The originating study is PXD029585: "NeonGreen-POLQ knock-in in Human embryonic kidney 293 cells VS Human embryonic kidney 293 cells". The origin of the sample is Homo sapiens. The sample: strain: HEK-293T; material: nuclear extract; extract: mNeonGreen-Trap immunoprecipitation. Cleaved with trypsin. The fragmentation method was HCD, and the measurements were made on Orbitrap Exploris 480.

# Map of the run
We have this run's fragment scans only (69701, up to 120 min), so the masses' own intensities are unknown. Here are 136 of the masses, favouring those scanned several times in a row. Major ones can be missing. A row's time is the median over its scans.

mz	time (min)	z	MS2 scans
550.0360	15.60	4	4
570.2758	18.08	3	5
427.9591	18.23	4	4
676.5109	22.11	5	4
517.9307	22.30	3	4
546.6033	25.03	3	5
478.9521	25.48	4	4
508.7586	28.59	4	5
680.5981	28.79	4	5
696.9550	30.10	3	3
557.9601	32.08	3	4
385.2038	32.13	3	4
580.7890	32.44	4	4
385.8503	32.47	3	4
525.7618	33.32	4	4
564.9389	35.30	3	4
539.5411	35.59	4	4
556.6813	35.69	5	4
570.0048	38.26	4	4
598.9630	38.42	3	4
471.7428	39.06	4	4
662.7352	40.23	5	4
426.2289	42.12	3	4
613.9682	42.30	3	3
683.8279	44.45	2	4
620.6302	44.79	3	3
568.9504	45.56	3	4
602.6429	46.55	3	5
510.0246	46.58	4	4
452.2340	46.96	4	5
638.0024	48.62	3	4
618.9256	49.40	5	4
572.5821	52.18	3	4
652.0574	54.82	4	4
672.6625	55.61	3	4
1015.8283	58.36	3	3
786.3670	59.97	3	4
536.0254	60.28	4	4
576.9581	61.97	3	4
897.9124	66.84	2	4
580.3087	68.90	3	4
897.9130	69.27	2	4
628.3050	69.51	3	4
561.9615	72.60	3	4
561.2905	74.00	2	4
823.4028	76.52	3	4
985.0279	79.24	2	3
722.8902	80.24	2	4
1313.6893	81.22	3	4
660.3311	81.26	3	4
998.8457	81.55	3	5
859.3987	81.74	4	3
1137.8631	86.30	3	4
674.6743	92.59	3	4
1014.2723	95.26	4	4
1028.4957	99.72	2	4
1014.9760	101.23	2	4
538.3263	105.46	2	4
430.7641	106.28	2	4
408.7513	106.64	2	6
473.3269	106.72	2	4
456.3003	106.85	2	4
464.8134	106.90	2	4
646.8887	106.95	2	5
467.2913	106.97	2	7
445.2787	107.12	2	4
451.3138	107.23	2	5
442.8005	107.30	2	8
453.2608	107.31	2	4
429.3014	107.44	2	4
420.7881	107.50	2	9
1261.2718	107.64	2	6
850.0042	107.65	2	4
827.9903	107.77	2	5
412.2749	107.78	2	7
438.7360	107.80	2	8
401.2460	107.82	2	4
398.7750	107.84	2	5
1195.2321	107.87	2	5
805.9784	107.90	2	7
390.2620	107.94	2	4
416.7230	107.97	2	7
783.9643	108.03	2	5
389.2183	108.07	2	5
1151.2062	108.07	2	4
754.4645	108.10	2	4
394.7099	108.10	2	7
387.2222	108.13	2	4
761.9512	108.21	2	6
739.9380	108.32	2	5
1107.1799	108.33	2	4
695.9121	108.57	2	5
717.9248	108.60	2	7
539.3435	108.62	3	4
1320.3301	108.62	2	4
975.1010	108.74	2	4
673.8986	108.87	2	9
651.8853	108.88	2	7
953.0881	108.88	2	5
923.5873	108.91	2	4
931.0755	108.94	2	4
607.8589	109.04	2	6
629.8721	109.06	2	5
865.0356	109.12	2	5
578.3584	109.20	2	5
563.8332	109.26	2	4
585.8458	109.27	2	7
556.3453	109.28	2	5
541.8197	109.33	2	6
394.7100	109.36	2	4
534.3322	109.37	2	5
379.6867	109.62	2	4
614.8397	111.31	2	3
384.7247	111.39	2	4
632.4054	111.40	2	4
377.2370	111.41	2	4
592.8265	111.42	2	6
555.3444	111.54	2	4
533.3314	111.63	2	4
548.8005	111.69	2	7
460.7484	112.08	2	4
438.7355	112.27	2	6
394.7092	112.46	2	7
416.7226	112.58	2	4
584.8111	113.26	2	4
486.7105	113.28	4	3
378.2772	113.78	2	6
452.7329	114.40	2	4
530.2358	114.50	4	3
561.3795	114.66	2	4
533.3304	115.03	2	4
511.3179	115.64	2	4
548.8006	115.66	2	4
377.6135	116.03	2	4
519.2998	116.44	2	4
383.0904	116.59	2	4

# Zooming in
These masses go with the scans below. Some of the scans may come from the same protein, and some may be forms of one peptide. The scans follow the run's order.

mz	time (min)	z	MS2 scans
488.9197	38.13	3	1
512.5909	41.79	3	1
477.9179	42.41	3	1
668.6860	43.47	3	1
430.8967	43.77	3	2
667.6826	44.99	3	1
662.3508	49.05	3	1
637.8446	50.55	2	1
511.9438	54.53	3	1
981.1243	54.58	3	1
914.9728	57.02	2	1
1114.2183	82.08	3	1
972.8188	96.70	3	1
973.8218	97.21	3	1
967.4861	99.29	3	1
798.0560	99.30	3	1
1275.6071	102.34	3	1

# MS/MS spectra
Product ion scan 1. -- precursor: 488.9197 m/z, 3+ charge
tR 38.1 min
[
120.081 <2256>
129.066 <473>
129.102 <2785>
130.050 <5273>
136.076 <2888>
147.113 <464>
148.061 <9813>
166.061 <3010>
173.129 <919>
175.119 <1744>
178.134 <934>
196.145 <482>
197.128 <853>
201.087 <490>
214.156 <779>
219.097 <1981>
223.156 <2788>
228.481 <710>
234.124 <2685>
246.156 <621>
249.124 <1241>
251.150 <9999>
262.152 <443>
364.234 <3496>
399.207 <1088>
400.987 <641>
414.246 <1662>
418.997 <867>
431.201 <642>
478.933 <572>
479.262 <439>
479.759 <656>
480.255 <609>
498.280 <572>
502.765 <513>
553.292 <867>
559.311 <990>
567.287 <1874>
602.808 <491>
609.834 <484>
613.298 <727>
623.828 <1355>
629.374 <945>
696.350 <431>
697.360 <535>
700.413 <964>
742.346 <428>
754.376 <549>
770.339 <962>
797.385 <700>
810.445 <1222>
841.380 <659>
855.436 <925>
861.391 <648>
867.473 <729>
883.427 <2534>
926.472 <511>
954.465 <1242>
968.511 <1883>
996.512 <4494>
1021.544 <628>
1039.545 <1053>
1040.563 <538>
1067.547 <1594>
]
Best candidate: LHLLSRPQDGEAE
Chance of being right: 0.90
Matched peaks:
y1-H2O 130.050
y1 148.061
y2-H2O 201.087
y2 219.097
a2 223.156
b2 251.150
b3 364.234
b10 2+ 559.311
b11 2+ 623.828

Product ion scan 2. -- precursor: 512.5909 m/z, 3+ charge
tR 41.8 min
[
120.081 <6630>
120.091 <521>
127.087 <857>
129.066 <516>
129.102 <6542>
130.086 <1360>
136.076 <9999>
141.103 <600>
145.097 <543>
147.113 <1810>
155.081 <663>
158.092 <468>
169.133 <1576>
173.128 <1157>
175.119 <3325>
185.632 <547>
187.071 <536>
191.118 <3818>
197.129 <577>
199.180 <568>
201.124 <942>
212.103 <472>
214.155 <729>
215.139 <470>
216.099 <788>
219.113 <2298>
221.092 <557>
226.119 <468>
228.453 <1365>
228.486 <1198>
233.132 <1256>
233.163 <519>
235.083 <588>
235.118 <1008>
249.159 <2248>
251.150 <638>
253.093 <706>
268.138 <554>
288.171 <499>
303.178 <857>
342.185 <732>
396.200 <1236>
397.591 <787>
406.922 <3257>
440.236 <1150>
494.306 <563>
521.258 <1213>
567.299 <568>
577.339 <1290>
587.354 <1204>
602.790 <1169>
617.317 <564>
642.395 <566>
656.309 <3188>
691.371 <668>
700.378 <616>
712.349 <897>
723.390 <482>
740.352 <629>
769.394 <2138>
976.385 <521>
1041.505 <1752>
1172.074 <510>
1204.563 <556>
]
Best candidate: AFIYGSQLSEHQR
Chance of being right: 0.99
Matched peaks:
immonium F 120.081
immonium Y 136.076
y1-NH3 158.092
int. LS-CO 173.128
y1 175.119
a2 191.118
int. LS 201.124
int. SQ 216.099
b2 219.113
int. YG 221.092
y2 303.178
y3 440.236
y9 2+ 521.258
y10 2+ 602.790
y5 656.309
y6 769.394
y9 1041.505
y10 1204.563

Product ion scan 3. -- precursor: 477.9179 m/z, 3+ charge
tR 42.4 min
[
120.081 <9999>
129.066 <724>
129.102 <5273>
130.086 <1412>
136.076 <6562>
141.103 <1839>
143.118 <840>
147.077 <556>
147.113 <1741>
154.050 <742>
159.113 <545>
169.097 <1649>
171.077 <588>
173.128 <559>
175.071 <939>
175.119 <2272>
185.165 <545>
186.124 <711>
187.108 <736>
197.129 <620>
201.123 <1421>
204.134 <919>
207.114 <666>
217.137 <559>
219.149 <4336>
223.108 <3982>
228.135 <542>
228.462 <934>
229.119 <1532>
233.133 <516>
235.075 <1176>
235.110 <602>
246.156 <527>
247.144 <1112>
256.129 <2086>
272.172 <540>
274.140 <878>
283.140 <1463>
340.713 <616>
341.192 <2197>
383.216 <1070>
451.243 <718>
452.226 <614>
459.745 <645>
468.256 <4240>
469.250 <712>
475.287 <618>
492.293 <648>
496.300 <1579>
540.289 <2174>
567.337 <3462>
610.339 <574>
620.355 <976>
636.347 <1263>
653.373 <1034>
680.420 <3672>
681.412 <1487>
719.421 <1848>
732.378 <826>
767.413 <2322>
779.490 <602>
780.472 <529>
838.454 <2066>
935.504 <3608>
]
Best candidate: VFSYPANLAQHGK
Chance of being right: 0.99
Matched peaks:
immonium F 120.081
y1-H2O 129.102
y1-NH3 130.086
immonium Y 136.076
int. PA-CO 141.103
y1 147.113
int. PA 169.097
y2-H2O 186.124
y2-NH3 187.108
y2 204.134
int. FS-CO 207.114
a2 219.149
int. NL 228.135
int. FS 235.110
b2 247.144
int. PAN 283.140
y3 341.192
y4-H2O 451.243
y4-NH3 452.226
y9-NH3 2+ 459.745
y9 2+ 468.256
y4 469.250
y5 540.289
y6-NH3 636.347
y6 653.373
y7 767.413
y8 838.454
y9 935.504

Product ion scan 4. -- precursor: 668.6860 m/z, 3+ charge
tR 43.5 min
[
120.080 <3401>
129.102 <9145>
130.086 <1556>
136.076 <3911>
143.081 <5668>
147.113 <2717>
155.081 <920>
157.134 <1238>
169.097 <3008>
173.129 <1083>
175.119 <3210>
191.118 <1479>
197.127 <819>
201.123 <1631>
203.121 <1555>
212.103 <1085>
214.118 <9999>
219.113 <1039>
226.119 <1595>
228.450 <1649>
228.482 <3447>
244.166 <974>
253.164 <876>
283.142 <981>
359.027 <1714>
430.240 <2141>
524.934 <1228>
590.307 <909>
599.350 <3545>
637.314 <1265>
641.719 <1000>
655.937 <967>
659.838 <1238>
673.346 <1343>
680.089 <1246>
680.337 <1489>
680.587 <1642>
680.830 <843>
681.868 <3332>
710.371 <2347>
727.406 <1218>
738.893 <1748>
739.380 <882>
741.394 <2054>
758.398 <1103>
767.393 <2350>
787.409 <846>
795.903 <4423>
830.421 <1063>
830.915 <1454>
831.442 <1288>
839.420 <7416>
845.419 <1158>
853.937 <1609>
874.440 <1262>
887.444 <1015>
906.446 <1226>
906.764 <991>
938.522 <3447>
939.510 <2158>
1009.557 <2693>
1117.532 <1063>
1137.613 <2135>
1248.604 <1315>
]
Best candidate: AAALSGGGGPGAQAPRPGTPWK
Chance of being right: 0.99
Matched peaks:
y1-H2O 129.102
y1-NH3 130.086
b2 143.081
y1 147.113
int. GP 155.081
int. AP 169.097
int. LS-CO 173.129
int. LS 201.123
int. GGP 212.103
b3 214.118
int. PGA 226.119
int. GPGA 283.142
y3 430.240
y13-NH3 2+ 673.346
y13 2+ 681.868
y14 2+ 710.371
y15 2+ 738.893
b10 739.380
y16-H2O 2+ 758.398
y16 2+ 767.393
y17-NH3 2+ 787.409
y17 2+ 795.903
y18-H2O 2+ 830.421
y18-NH3 2+ 830.915
y18 2+ 839.420
y19-NH3 2+ 887.444
y8 938.522
y9 1009.557
y10 1137.613

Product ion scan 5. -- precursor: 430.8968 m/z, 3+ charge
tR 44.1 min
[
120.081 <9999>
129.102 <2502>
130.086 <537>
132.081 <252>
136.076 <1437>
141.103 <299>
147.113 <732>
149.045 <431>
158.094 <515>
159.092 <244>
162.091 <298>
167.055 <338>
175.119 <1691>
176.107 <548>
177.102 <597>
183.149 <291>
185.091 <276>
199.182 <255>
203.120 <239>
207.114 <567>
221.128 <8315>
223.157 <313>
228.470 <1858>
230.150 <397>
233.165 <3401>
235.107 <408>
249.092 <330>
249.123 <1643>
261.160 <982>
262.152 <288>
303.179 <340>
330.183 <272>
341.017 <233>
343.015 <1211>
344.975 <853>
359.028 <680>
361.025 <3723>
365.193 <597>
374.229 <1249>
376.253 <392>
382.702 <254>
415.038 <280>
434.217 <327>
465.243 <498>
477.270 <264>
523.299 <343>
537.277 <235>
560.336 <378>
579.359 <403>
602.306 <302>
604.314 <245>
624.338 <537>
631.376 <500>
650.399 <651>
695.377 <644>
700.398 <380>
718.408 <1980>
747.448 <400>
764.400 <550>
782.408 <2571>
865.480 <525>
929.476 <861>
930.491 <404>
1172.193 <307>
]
Best candidate: TFLFSATM[+15.9949]TKK
Chance of being right: 0.99
Matched peaks:
immonium F 120.081
y1-H2O 129.102
y1-NH3 130.086
y1 147.113
int. FS-CO 207.114
a2 221.128
y4-CH4SO 2+ 230.150
int. FL-CO 233.165
int. FS 235.107
int. TM[+15.9949] 249.092
b2 249.123
int. FL 261.160
y4 2+ 262.152
y3 376.253
y7-H2O 2+ 382.702
y8 2+ 465.243
y5 624.338
y6-CH4SO 631.376
y6 695.377
y7-CH4SO 718.408
y7-H2O 764.400
y7 782.408
y8-CH4SO 865.480
y8 929.476

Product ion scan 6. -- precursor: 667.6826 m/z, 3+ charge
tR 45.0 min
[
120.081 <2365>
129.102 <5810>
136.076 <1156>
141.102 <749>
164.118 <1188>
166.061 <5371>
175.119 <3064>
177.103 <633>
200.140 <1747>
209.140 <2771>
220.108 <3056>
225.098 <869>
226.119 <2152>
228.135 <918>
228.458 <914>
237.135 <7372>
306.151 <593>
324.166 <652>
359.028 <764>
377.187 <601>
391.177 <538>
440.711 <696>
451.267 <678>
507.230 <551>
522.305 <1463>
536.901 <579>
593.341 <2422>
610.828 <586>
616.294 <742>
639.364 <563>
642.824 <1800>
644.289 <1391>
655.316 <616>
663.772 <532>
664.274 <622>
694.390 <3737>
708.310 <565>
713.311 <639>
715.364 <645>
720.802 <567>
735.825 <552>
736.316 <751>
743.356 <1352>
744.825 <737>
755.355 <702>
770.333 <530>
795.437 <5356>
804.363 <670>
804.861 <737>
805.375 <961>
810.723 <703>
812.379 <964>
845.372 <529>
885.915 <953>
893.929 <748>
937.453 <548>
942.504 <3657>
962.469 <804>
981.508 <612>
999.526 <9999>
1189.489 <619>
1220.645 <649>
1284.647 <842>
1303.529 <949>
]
Best candidate: NLGFTAIPLHGQM[+15.9949]SQSKR
Chance of being right: 0.90
Matched peaks:
immonium F 120.081
y1 175.119
a2 200.140
b2 228.135
y11-CH4SO 2+ 610.828
y11 2+ 642.824
y8 937.453
y11-CH4SO 1220.645
y11 1284.647

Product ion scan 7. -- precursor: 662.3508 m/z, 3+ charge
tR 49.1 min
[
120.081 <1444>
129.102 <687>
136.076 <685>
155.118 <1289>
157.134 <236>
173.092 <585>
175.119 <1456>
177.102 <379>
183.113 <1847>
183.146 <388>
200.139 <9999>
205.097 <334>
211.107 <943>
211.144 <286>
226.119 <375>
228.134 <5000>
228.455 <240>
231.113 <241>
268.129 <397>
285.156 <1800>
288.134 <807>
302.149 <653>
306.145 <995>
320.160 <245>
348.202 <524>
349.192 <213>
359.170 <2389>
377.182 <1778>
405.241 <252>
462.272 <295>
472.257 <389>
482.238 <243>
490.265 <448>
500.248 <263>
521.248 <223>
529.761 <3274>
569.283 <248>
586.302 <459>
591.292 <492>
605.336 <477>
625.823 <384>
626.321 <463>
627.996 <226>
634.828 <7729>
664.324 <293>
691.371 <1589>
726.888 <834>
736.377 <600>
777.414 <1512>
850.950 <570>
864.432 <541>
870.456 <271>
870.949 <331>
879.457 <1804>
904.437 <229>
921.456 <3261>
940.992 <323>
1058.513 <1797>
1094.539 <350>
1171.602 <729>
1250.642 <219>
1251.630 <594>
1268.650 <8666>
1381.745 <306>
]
Against scan 6, the neutral mass is about 16.00 Da lighter. The peaks in common include that scan's b2 and y1. Moved by the same mass, divided by the ion's charge: scan 6's y8 to 921.456, y11 to 1268.650, y11 2+ to 634.828.
Best candidate: NLGFTAIPLHGQMSQSKR
Chance of being right: 0.99
Matched peaks:
immonium F 120.081
int. TA 173.092
y1 175.119
int. GF-CO 177.102
a2 200.139
int. GF 205.097
b2-NH3 211.107
int. IP 211.144
b2 228.134
b3-NH3 268.129
b3 285.156
int. GFT-H2O 288.134
int. FTA-H2O 302.149
int. GFT 306.145
int. FTA 320.160
int. PLH 348.202
int. GFTA 377.182
y9-NH3 2+ 521.248
y9 2+ 529.761
y10 2+ 586.302
y5 605.336
y11-H2O 2+ 625.823
y11-NH3 2+ 626.321
y11 2+ 634.828
int. PLHGQM 664.324
y12 2+ 691.371
y13 2+ 726.888
y6 736.377
y14 2+ 777.414
y15 2+ 850.950
y7 864.432
y16-H2O 2+ 870.456
y16-NH3 2+ 870.949
y16 2+ 879.457
y8-NH3 904.437
y8 921.456
y9 1058.513
y10 1171.602
y11-H2O 1250.642
y11-NH3 1251.630
y11 1268.650
y12 1381.745

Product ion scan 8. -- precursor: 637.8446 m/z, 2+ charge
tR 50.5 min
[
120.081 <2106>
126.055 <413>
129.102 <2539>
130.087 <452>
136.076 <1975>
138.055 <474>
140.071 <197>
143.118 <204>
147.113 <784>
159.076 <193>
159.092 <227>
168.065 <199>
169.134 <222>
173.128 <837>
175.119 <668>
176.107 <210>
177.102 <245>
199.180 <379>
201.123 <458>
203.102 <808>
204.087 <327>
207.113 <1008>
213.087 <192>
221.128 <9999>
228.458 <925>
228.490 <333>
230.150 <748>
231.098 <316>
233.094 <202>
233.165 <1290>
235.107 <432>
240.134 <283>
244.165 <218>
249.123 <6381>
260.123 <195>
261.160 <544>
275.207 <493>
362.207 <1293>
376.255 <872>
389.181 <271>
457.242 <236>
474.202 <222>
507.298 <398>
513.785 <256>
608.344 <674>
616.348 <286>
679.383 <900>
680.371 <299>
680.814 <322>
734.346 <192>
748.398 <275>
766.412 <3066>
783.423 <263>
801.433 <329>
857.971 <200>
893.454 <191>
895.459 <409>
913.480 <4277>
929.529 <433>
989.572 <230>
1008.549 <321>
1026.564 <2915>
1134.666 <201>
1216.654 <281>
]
Compared with scan 5, the neutral mass is about 15.99 Da lighter. The peaks in common include scan 5's b2, y1 and y3. Shifted by that mass, divided by the ion's charge: scan 5's y5 to 608.344, y6 to 679.383, y7 to 766.412, y8 to 913.480, y8 2+ to 457.242.
Best candidate: TFLFSATMTKK
Chance of being right: 0.99
Matched peaks:
immonium F 120.081
y1-H2O 129.102
y1-NH3 130.087
y1 147.113
int. SA 159.076
int. FS-CO 207.113
a2 221.128
int. TK 230.150
int. TM 233.094
int. FL-CO 233.165
int. FS 235.107
b2 249.123
int. SAT 260.123
int. FL 261.160
y2 275.207
b3 362.207
y3 376.255
y8 2+ 457.242
y4 507.298
y9 2+ 513.785
y5 608.344
y6 679.383
y7-H2O 748.398
y7 766.412
y8 913.480
y9-H2O 1008.549
y9 1026.564

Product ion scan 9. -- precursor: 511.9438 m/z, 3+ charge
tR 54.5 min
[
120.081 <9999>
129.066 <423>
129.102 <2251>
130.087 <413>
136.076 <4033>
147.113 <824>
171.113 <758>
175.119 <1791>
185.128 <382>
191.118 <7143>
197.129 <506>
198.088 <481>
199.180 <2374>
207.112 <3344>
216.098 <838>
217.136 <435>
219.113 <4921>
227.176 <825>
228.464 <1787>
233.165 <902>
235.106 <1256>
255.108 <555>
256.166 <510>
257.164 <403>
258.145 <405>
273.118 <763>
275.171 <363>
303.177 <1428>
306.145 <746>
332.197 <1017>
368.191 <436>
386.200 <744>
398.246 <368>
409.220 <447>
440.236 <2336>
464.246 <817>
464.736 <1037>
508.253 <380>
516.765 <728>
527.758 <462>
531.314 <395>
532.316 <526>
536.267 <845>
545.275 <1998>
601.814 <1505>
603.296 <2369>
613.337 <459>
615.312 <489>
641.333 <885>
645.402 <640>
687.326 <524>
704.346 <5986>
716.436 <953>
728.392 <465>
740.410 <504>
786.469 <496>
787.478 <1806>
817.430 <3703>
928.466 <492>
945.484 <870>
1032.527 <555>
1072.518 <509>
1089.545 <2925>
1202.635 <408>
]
Best candidate: AFILGSQLTYHQR
Chance of being right: 0.99
Matched peaks:
immonium F 120.081
immonium Y 136.076
int. LG 171.113
y1 175.119
a2 191.118
int. SQ-H2O 198.088
int. IL-CO 199.180
int. SQ 216.098
b2 219.113
int. IL 227.176
int. GSQ-H2O 255.108
int. LGS 258.145
int. GSQ 273.118
y2 303.177
b3 332.197
y6 2+ 409.220
y3 440.236
y7-H2O 2+ 464.246
y7-NH3 2+ 464.736
y8-NH3 2+ 508.253
y8 2+ 516.765
y9-H2O 2+ 536.267
y9 2+ 545.275
y10 2+ 601.814
y4 603.296
y5-NH3 687.326
y5 704.346
y6 817.430
y7-NH3 928.466
y7 945.484
y8 1032.527
y9-NH3 1072.518
y9 1089.545
y10 1202.635

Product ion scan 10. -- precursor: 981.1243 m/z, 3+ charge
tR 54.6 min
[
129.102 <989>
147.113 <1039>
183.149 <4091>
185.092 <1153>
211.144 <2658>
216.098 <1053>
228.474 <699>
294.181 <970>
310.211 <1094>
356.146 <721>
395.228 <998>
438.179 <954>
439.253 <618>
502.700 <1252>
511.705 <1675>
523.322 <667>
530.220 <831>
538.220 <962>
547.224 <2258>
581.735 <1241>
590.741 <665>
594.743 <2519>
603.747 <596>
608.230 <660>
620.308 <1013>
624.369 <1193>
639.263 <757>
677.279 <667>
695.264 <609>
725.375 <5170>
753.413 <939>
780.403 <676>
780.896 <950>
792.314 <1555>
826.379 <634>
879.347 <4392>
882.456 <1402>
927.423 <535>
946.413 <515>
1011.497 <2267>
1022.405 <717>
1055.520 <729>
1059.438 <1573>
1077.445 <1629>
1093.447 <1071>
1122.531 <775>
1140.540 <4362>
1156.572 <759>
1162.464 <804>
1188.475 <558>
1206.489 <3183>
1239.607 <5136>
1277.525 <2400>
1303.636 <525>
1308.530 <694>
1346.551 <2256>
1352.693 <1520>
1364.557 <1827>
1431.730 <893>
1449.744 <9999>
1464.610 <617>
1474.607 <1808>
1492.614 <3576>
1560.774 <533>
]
Best candidate: [+42.0106]-AAPEEHDSPTEASQPIVEEEETKTFK
Chance of being right: 0.99
Matched peaks:
y1-H2O 129.102
y1 147.113
int. PI-CO 183.149
b2 185.092
int. PI 211.144
int. SQ 216.098
y2 294.181
int. PIV 310.211
int. PEE 356.146
y3 395.228
int. PIVE 439.253
y4 523.322
b10-H2O 2+ 530.220
b11-H2O 2+ 594.743
b11 2+ 603.747
int. PEEHD 608.230
y10 2+ 620.308
y5 624.369
b12 2+ 639.263
int. PEEHDS 695.264
y12 2+ 725.375
y6 753.413
y13-H2O 2+ 780.403
y13-NH3 2+ 780.896
b7 792.314
b8 879.347
y7 882.456
y8 1011.497
b10-H2O 1059.438
b10 1077.445
y9-H2O 1122.531
y9 1140.540
b11-H2O 1188.475
b11 1206.489
y10 1239.607
b12 1277.525
b13-H2O 1346.551
y11 1352.693
b13 1364.557
y12-H2O 1431.730
y12 1449.744
b14-H2O 1474.607
b14 1492.614
y13-NH3 1560.774

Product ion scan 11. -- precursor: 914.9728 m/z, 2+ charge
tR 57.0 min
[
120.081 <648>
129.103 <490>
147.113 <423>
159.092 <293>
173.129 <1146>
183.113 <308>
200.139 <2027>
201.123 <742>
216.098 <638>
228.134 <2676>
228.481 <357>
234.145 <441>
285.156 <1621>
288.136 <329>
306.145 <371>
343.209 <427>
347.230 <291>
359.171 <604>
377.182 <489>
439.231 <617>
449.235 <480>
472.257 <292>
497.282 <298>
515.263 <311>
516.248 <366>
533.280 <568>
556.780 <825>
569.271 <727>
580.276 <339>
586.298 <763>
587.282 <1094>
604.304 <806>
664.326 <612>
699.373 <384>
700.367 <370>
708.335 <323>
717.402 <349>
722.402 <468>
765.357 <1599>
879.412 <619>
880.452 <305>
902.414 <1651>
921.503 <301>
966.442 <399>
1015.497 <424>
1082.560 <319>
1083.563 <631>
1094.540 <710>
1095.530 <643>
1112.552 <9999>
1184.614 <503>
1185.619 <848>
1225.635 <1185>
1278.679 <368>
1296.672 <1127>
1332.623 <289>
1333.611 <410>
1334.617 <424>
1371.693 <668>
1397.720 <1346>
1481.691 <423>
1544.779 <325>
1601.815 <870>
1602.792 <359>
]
Against scan 7, the neutral mass is about 156.10 Da lighter. Shared peaks include that scan's b2 and b3. Moved by the same mass: scan 7's y5 to 449.235 (y4 here), y6 to 580.276 (y5 here), y7 to 708.335 (y6 here), y8 to 765.357 (y7 here), y9 to 902.414 (y8 here).
Best candidate: NLGFTAIPLHGQMSQSK
Chance of being right: 0.99
Matched peaks:
immonium F 120.081
y1-H2O 129.103
y1 147.113
a2 200.139
int. SQ 216.098
b2 228.134
y2 234.145
b3 285.156
int. GFT-H2O 288.136
int. GFT 306.145
int. GFTA 377.182
y4 449.235
b5-H2O 515.263
b5-NH3 516.248
int. PLHGQ 533.280
y10 2+ 556.780
y5 580.276
b6-H2O 586.298
b6-NH3 587.282
b6 604.304
int. PLHGQM 664.326
b7-NH3 700.367
y6 708.335
y7 765.357
y8 902.414
y9 1015.497
y10-H2O 1094.540
y10-NH3 1095.530
y10 1112.552
y11 1225.635
y12 1296.672
y13 1397.720
y14 1544.779
y15 1601.815

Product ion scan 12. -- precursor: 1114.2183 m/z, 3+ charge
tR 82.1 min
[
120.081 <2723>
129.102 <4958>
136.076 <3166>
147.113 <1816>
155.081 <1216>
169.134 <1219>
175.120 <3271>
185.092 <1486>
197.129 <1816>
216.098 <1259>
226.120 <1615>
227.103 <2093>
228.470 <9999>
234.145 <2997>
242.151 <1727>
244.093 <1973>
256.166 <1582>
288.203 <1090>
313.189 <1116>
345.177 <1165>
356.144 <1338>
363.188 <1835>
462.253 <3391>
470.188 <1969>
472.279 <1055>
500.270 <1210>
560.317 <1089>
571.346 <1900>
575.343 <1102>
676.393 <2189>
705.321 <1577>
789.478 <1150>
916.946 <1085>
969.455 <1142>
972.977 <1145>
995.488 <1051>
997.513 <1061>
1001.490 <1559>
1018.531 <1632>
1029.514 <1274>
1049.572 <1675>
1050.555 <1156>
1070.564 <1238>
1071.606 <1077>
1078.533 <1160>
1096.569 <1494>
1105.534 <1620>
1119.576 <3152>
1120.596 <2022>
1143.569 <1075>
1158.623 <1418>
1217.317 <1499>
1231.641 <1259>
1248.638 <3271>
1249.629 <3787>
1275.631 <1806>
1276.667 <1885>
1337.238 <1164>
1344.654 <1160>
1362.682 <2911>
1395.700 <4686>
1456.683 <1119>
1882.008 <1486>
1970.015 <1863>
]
Best candidate: VKLTEPSYLEDSPEENLFETNDLTIVESK via the M+1 peak
Chance of being right: 0.99
Matched peaks:
immonium F 120.081
y1-H2O 129.102
immonium Y 136.076
y1 147.113
y2 234.145
y3-H2O 345.177
int. PEE 356.144
y3 363.188
y4 462.253
int. PEEN 470.188
int. KLTE 472.279
b5 571.346
y5 575.343
y6 676.393
y7 789.478
b17 2+ 972.977
y9 1018.531
y10 1119.576
y11 1248.638
b11 1275.631
b12-H2O 1344.654
b12 1362.682
y12 1395.700

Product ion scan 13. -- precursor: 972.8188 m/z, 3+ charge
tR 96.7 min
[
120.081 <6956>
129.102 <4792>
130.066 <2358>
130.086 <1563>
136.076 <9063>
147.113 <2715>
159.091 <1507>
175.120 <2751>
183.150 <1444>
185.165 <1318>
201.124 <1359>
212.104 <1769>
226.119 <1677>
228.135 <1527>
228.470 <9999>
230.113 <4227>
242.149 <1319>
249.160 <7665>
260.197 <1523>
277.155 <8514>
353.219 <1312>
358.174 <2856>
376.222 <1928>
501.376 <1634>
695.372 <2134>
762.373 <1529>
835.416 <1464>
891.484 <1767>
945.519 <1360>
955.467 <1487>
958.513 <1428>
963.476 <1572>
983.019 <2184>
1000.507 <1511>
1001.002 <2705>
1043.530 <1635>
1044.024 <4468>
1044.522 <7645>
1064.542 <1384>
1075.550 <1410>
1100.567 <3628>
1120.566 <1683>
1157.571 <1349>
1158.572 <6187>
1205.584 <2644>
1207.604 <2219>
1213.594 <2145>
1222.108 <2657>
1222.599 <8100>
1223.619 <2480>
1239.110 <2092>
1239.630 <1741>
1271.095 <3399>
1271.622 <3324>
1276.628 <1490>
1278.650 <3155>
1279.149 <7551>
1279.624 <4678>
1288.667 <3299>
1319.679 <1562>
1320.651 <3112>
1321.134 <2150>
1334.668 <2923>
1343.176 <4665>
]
Best candidate: YLVMDEADRILNM[+15.9949]DFETEVDKILK
Chance of being right: 0.70
Close rivals: YLVM[+15.9949]DEADRILNMDFETEVDKILK (confidence 0.15)
The peaks do not settle the modification site.
Matched peaks under the best match:
immonium F 120.081
y1-H2O 129.102
y1-NH3 130.086
immonium Y 136.076
y1 147.113
a2 249.160
y2 260.197
b2 277.155
b3 376.222
y4 501.376
y20 2+ 1205.584
b11 1319.679
y22 2+ 1320.651

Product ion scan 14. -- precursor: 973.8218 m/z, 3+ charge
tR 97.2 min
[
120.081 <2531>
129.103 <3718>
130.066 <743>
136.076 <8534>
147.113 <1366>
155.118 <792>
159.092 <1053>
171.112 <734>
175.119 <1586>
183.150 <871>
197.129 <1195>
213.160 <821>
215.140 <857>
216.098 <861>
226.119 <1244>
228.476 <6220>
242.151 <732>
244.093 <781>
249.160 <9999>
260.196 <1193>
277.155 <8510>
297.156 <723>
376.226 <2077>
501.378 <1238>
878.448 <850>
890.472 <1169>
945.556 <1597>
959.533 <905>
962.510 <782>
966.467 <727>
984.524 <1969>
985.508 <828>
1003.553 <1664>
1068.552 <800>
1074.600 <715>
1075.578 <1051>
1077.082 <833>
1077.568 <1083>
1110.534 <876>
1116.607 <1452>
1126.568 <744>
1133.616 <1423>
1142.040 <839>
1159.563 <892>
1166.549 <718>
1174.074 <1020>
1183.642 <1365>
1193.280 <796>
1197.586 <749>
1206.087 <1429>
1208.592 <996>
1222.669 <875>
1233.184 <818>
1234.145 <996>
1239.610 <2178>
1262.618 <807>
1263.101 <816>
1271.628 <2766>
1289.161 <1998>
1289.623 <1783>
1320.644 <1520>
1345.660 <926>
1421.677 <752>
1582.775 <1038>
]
Best candidate: YLVM[+15.9949]DEADRILNMDFETEVDKILK via the M+3 peak
Chance of being right: 0.80
Close rivals: YLVMDEADRILNM[+15.9949]DFETEVDKILK via the M+3 peak (confidence 0.10)
The peaks do not settle the modification site.
Matched peaks under the best match:
immonium F 120.081
y1-H2O 129.103
immonium Y 136.076
y1 147.113
int. LV 213.160
a2 249.160
y2 260.196
b2 277.155
b3 376.226
y4 501.378
y8 945.556
y9 1074.600
y18 2+ 1075.578
b19-H2O 2+ 1142.040
y20 2+ 1197.586
y21-NH3 2+ 1262.618
y22 2+ 1320.644

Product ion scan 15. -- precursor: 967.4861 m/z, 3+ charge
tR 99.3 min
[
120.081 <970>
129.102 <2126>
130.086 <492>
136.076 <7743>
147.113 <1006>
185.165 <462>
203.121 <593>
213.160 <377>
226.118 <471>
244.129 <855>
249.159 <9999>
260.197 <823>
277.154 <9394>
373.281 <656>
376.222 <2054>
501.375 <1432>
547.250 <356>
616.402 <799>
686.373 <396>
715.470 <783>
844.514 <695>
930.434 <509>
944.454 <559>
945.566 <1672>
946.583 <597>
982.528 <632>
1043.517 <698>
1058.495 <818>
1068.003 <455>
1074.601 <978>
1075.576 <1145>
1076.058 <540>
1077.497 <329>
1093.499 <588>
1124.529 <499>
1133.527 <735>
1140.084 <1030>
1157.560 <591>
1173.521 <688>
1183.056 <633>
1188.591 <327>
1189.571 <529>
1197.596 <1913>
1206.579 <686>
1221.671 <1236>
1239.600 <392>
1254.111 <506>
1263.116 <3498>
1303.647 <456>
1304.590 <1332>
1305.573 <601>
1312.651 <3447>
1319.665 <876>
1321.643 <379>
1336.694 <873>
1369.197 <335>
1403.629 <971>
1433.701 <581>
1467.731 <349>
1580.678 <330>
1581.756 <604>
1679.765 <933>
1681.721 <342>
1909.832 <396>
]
Best candidate: YLVMDEADRILNMDFETEVDKILK
Chance of being right: 0.99
Matched peaks:
immonium F 120.081
y1-H2O 129.102
y1-NH3 130.086
immonium Y 136.076
y1 147.113
int. LV-CO 185.165
int. LV 213.160
int. DK 244.129
a2 249.159
y2 260.197
b2 277.154
y3 373.281
b3 376.222
y4 501.375
b9 2+ 547.250
y5 616.402
y6 715.470
y7 844.514
y8 945.566
y16 2+ 982.528
y9 1074.601
b9 1093.499
y19 2+ 1140.084
y20 2+ 1197.596
b10 1206.579
y10 1221.671
y21-H2O 2+ 1254.111
y21 2+ 1263.116
y22-H2O 2+ 1303.647
y22 2+ 1312.651
b11 1319.665
y11 1336.694
y23 2+ 1369.197
b12 1433.701
y12 1467.731
b14 1679.765

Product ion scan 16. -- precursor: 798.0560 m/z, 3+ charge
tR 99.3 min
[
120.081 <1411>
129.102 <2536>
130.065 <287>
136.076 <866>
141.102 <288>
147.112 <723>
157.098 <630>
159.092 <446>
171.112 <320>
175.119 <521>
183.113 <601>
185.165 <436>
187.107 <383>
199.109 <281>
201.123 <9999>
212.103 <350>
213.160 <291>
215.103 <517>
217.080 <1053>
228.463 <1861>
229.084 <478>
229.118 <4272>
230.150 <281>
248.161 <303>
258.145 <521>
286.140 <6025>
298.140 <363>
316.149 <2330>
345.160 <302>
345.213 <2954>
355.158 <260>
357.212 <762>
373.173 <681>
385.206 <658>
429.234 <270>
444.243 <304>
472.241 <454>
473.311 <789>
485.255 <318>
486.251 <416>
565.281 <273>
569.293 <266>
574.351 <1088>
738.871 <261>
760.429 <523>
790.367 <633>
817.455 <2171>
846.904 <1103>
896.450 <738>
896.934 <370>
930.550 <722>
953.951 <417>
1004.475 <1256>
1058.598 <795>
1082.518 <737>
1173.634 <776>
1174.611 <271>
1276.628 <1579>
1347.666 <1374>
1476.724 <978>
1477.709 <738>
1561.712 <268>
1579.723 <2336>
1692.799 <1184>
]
Best candidate: DLGVTDVLCEACDQLGWTKPTK
Chance of being right: 0.99
Matched peaks:
y1-H2O 129.102
y1 147.112
int. GV 157.098
immonium W 159.092
int. LG 171.112
int. VL-CO 185.165
int. DV-CO 187.107
int. PT 199.109
a2 201.123
int. VL 213.160
int. DV 215.103
int. TD 217.080
b2 229.118
y2-H2O 230.150
y2 248.161
a3 258.145
b3 286.140
int. VTD-H2O 298.140
int. VTD 316.149
y3 345.213
a4 357.212
int. GVTD 373.173
b4 385.206
int. TDVL 429.234
y4 473.311
b5 486.251
y5 574.351
y13 2+ 738.871
y6 760.429
y14 2+ 790.367
y7 817.455
y15 2+ 846.904
y16 2+ 896.450
y8 930.550
y17 2+ 953.951
y18 2+ 1004.475
y9 1058.598
y20 2+ 1082.518
y10 1173.634
y11 1276.628
y12 1347.666
y13 1476.724
y14-H2O 1561.712
y14 1579.723
y15 1692.799

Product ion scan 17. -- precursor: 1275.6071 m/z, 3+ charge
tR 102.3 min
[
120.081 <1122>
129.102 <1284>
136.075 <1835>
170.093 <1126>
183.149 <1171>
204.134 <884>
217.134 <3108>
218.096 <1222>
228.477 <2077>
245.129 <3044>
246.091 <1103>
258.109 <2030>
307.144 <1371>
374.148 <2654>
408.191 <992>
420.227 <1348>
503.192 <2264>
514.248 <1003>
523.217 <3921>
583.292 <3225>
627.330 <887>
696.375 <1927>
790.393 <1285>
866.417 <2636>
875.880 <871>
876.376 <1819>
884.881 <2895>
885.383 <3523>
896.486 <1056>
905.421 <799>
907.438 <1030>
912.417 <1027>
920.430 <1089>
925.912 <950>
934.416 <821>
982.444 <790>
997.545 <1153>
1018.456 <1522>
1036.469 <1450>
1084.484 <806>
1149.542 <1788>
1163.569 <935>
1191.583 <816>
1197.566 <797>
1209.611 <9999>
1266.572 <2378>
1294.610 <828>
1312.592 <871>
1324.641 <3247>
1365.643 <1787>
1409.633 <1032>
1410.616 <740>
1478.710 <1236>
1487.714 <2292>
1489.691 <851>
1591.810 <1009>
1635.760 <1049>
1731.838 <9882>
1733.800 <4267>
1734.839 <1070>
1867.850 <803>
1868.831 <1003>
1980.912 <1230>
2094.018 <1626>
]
Best candidate: NMQEPIALHEMDTSNGVLLPFYDPDTSIIYLCGK
Chance of being right: 0.99
Matched peaks:
immonium F 120.081
y1-H2O 129.102
immonium Y 136.075
y2 204.134
int. PF-CO 217.134
a2 218.096
int. PF 245.129
b2 246.091
int. QE 258.109
y3 307.144
b3 374.148
int. PFY 408.191
y4 420.227
b4 503.192
int. PDTSI 514.248
int. PFYD 523.217
y5 583.292
y6 696.375
y15 2+ 866.417
b16-H2O 2+ 875.880
b16-NH3 2+ 876.376
b16 2+ 884.881
b16 2+ isotope 885.383
y8 896.486
b17-NH3 2+ 925.912
b17 2+ 934.416
b18-NH3 2+ 982.444
y9 997.545
b10 1163.569
y11 1209.611
b11 1294.610
y12 1324.641
b12 1409.633
y13 1487.714
y15 1731.838
b17 1867.850
b18 1980.912
b19 2094.018

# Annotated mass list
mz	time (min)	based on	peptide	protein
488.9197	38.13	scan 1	LHLLSRPQDGEAE	NRM
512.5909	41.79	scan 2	AFIYGSQLSEHQR	ZNF571
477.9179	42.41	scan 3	VFSYPANLAQHGK	ZNF607
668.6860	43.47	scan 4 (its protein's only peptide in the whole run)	AAALSGGGGPGAQAPRPGTPWK	TENT4A (rests on one peptide)
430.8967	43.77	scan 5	TFLFSATM[+15.9949]TKK	DDX47
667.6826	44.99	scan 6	NLGFTAIPLHGQM[+15.9949]SQSKR	DDX47
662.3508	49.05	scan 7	NLGFTAIPLHGQMSQSKR	DDX47
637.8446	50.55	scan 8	TFLFSATMTKK	DDX47
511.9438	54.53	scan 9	AFILGSQLTYHQR	ZNF571
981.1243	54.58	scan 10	[+42.0106]-AAPEEHDSPTEASQPIVEEEETKTFK	DDX47
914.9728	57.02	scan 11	NLGFTAIPLHGQMSQSK	DDX47
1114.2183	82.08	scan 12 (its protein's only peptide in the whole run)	VKLTEPSYLEDSPEENLFETNDLTIVESK via the M+1 peak	ARHGAP11A (rests on one peptide)
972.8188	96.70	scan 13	YLVMDEADRILNM[+15.9949]DFETEVDKILK (site uncertain)	DDX47
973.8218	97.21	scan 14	YLVM[+15.9949]DEADRILNMDFETEVDKILK via the M+3 peak (site uncertain)	DDX47
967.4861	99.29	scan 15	YLVMDEADRILNMDFETEVDKILK	DDX47
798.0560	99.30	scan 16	DLGVTDVLCEACDQLGWTKPTK	DDX47
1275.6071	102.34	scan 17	NMQEPIALHEMDTSNGVLLPFYDPDTSIIYLCGK	CORO1C

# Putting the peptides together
- Scans 2 and 9: 2 peptides of Zinc finger protein 571 (ZNF571, Q7Z3V5). These scans cover residues 287-299 and 510-522 of its 609 residues.
- Scans 5, 6, 7, 8, 10, 11, 13, 14, 15 and 16: 6 peptides of Probable ATP-dependent RNA helicase DDX47 (DDX47, Q9H0S4). These scans cover residues 2-49, 170-193, 201-211 and 285-302 of its 455 residues.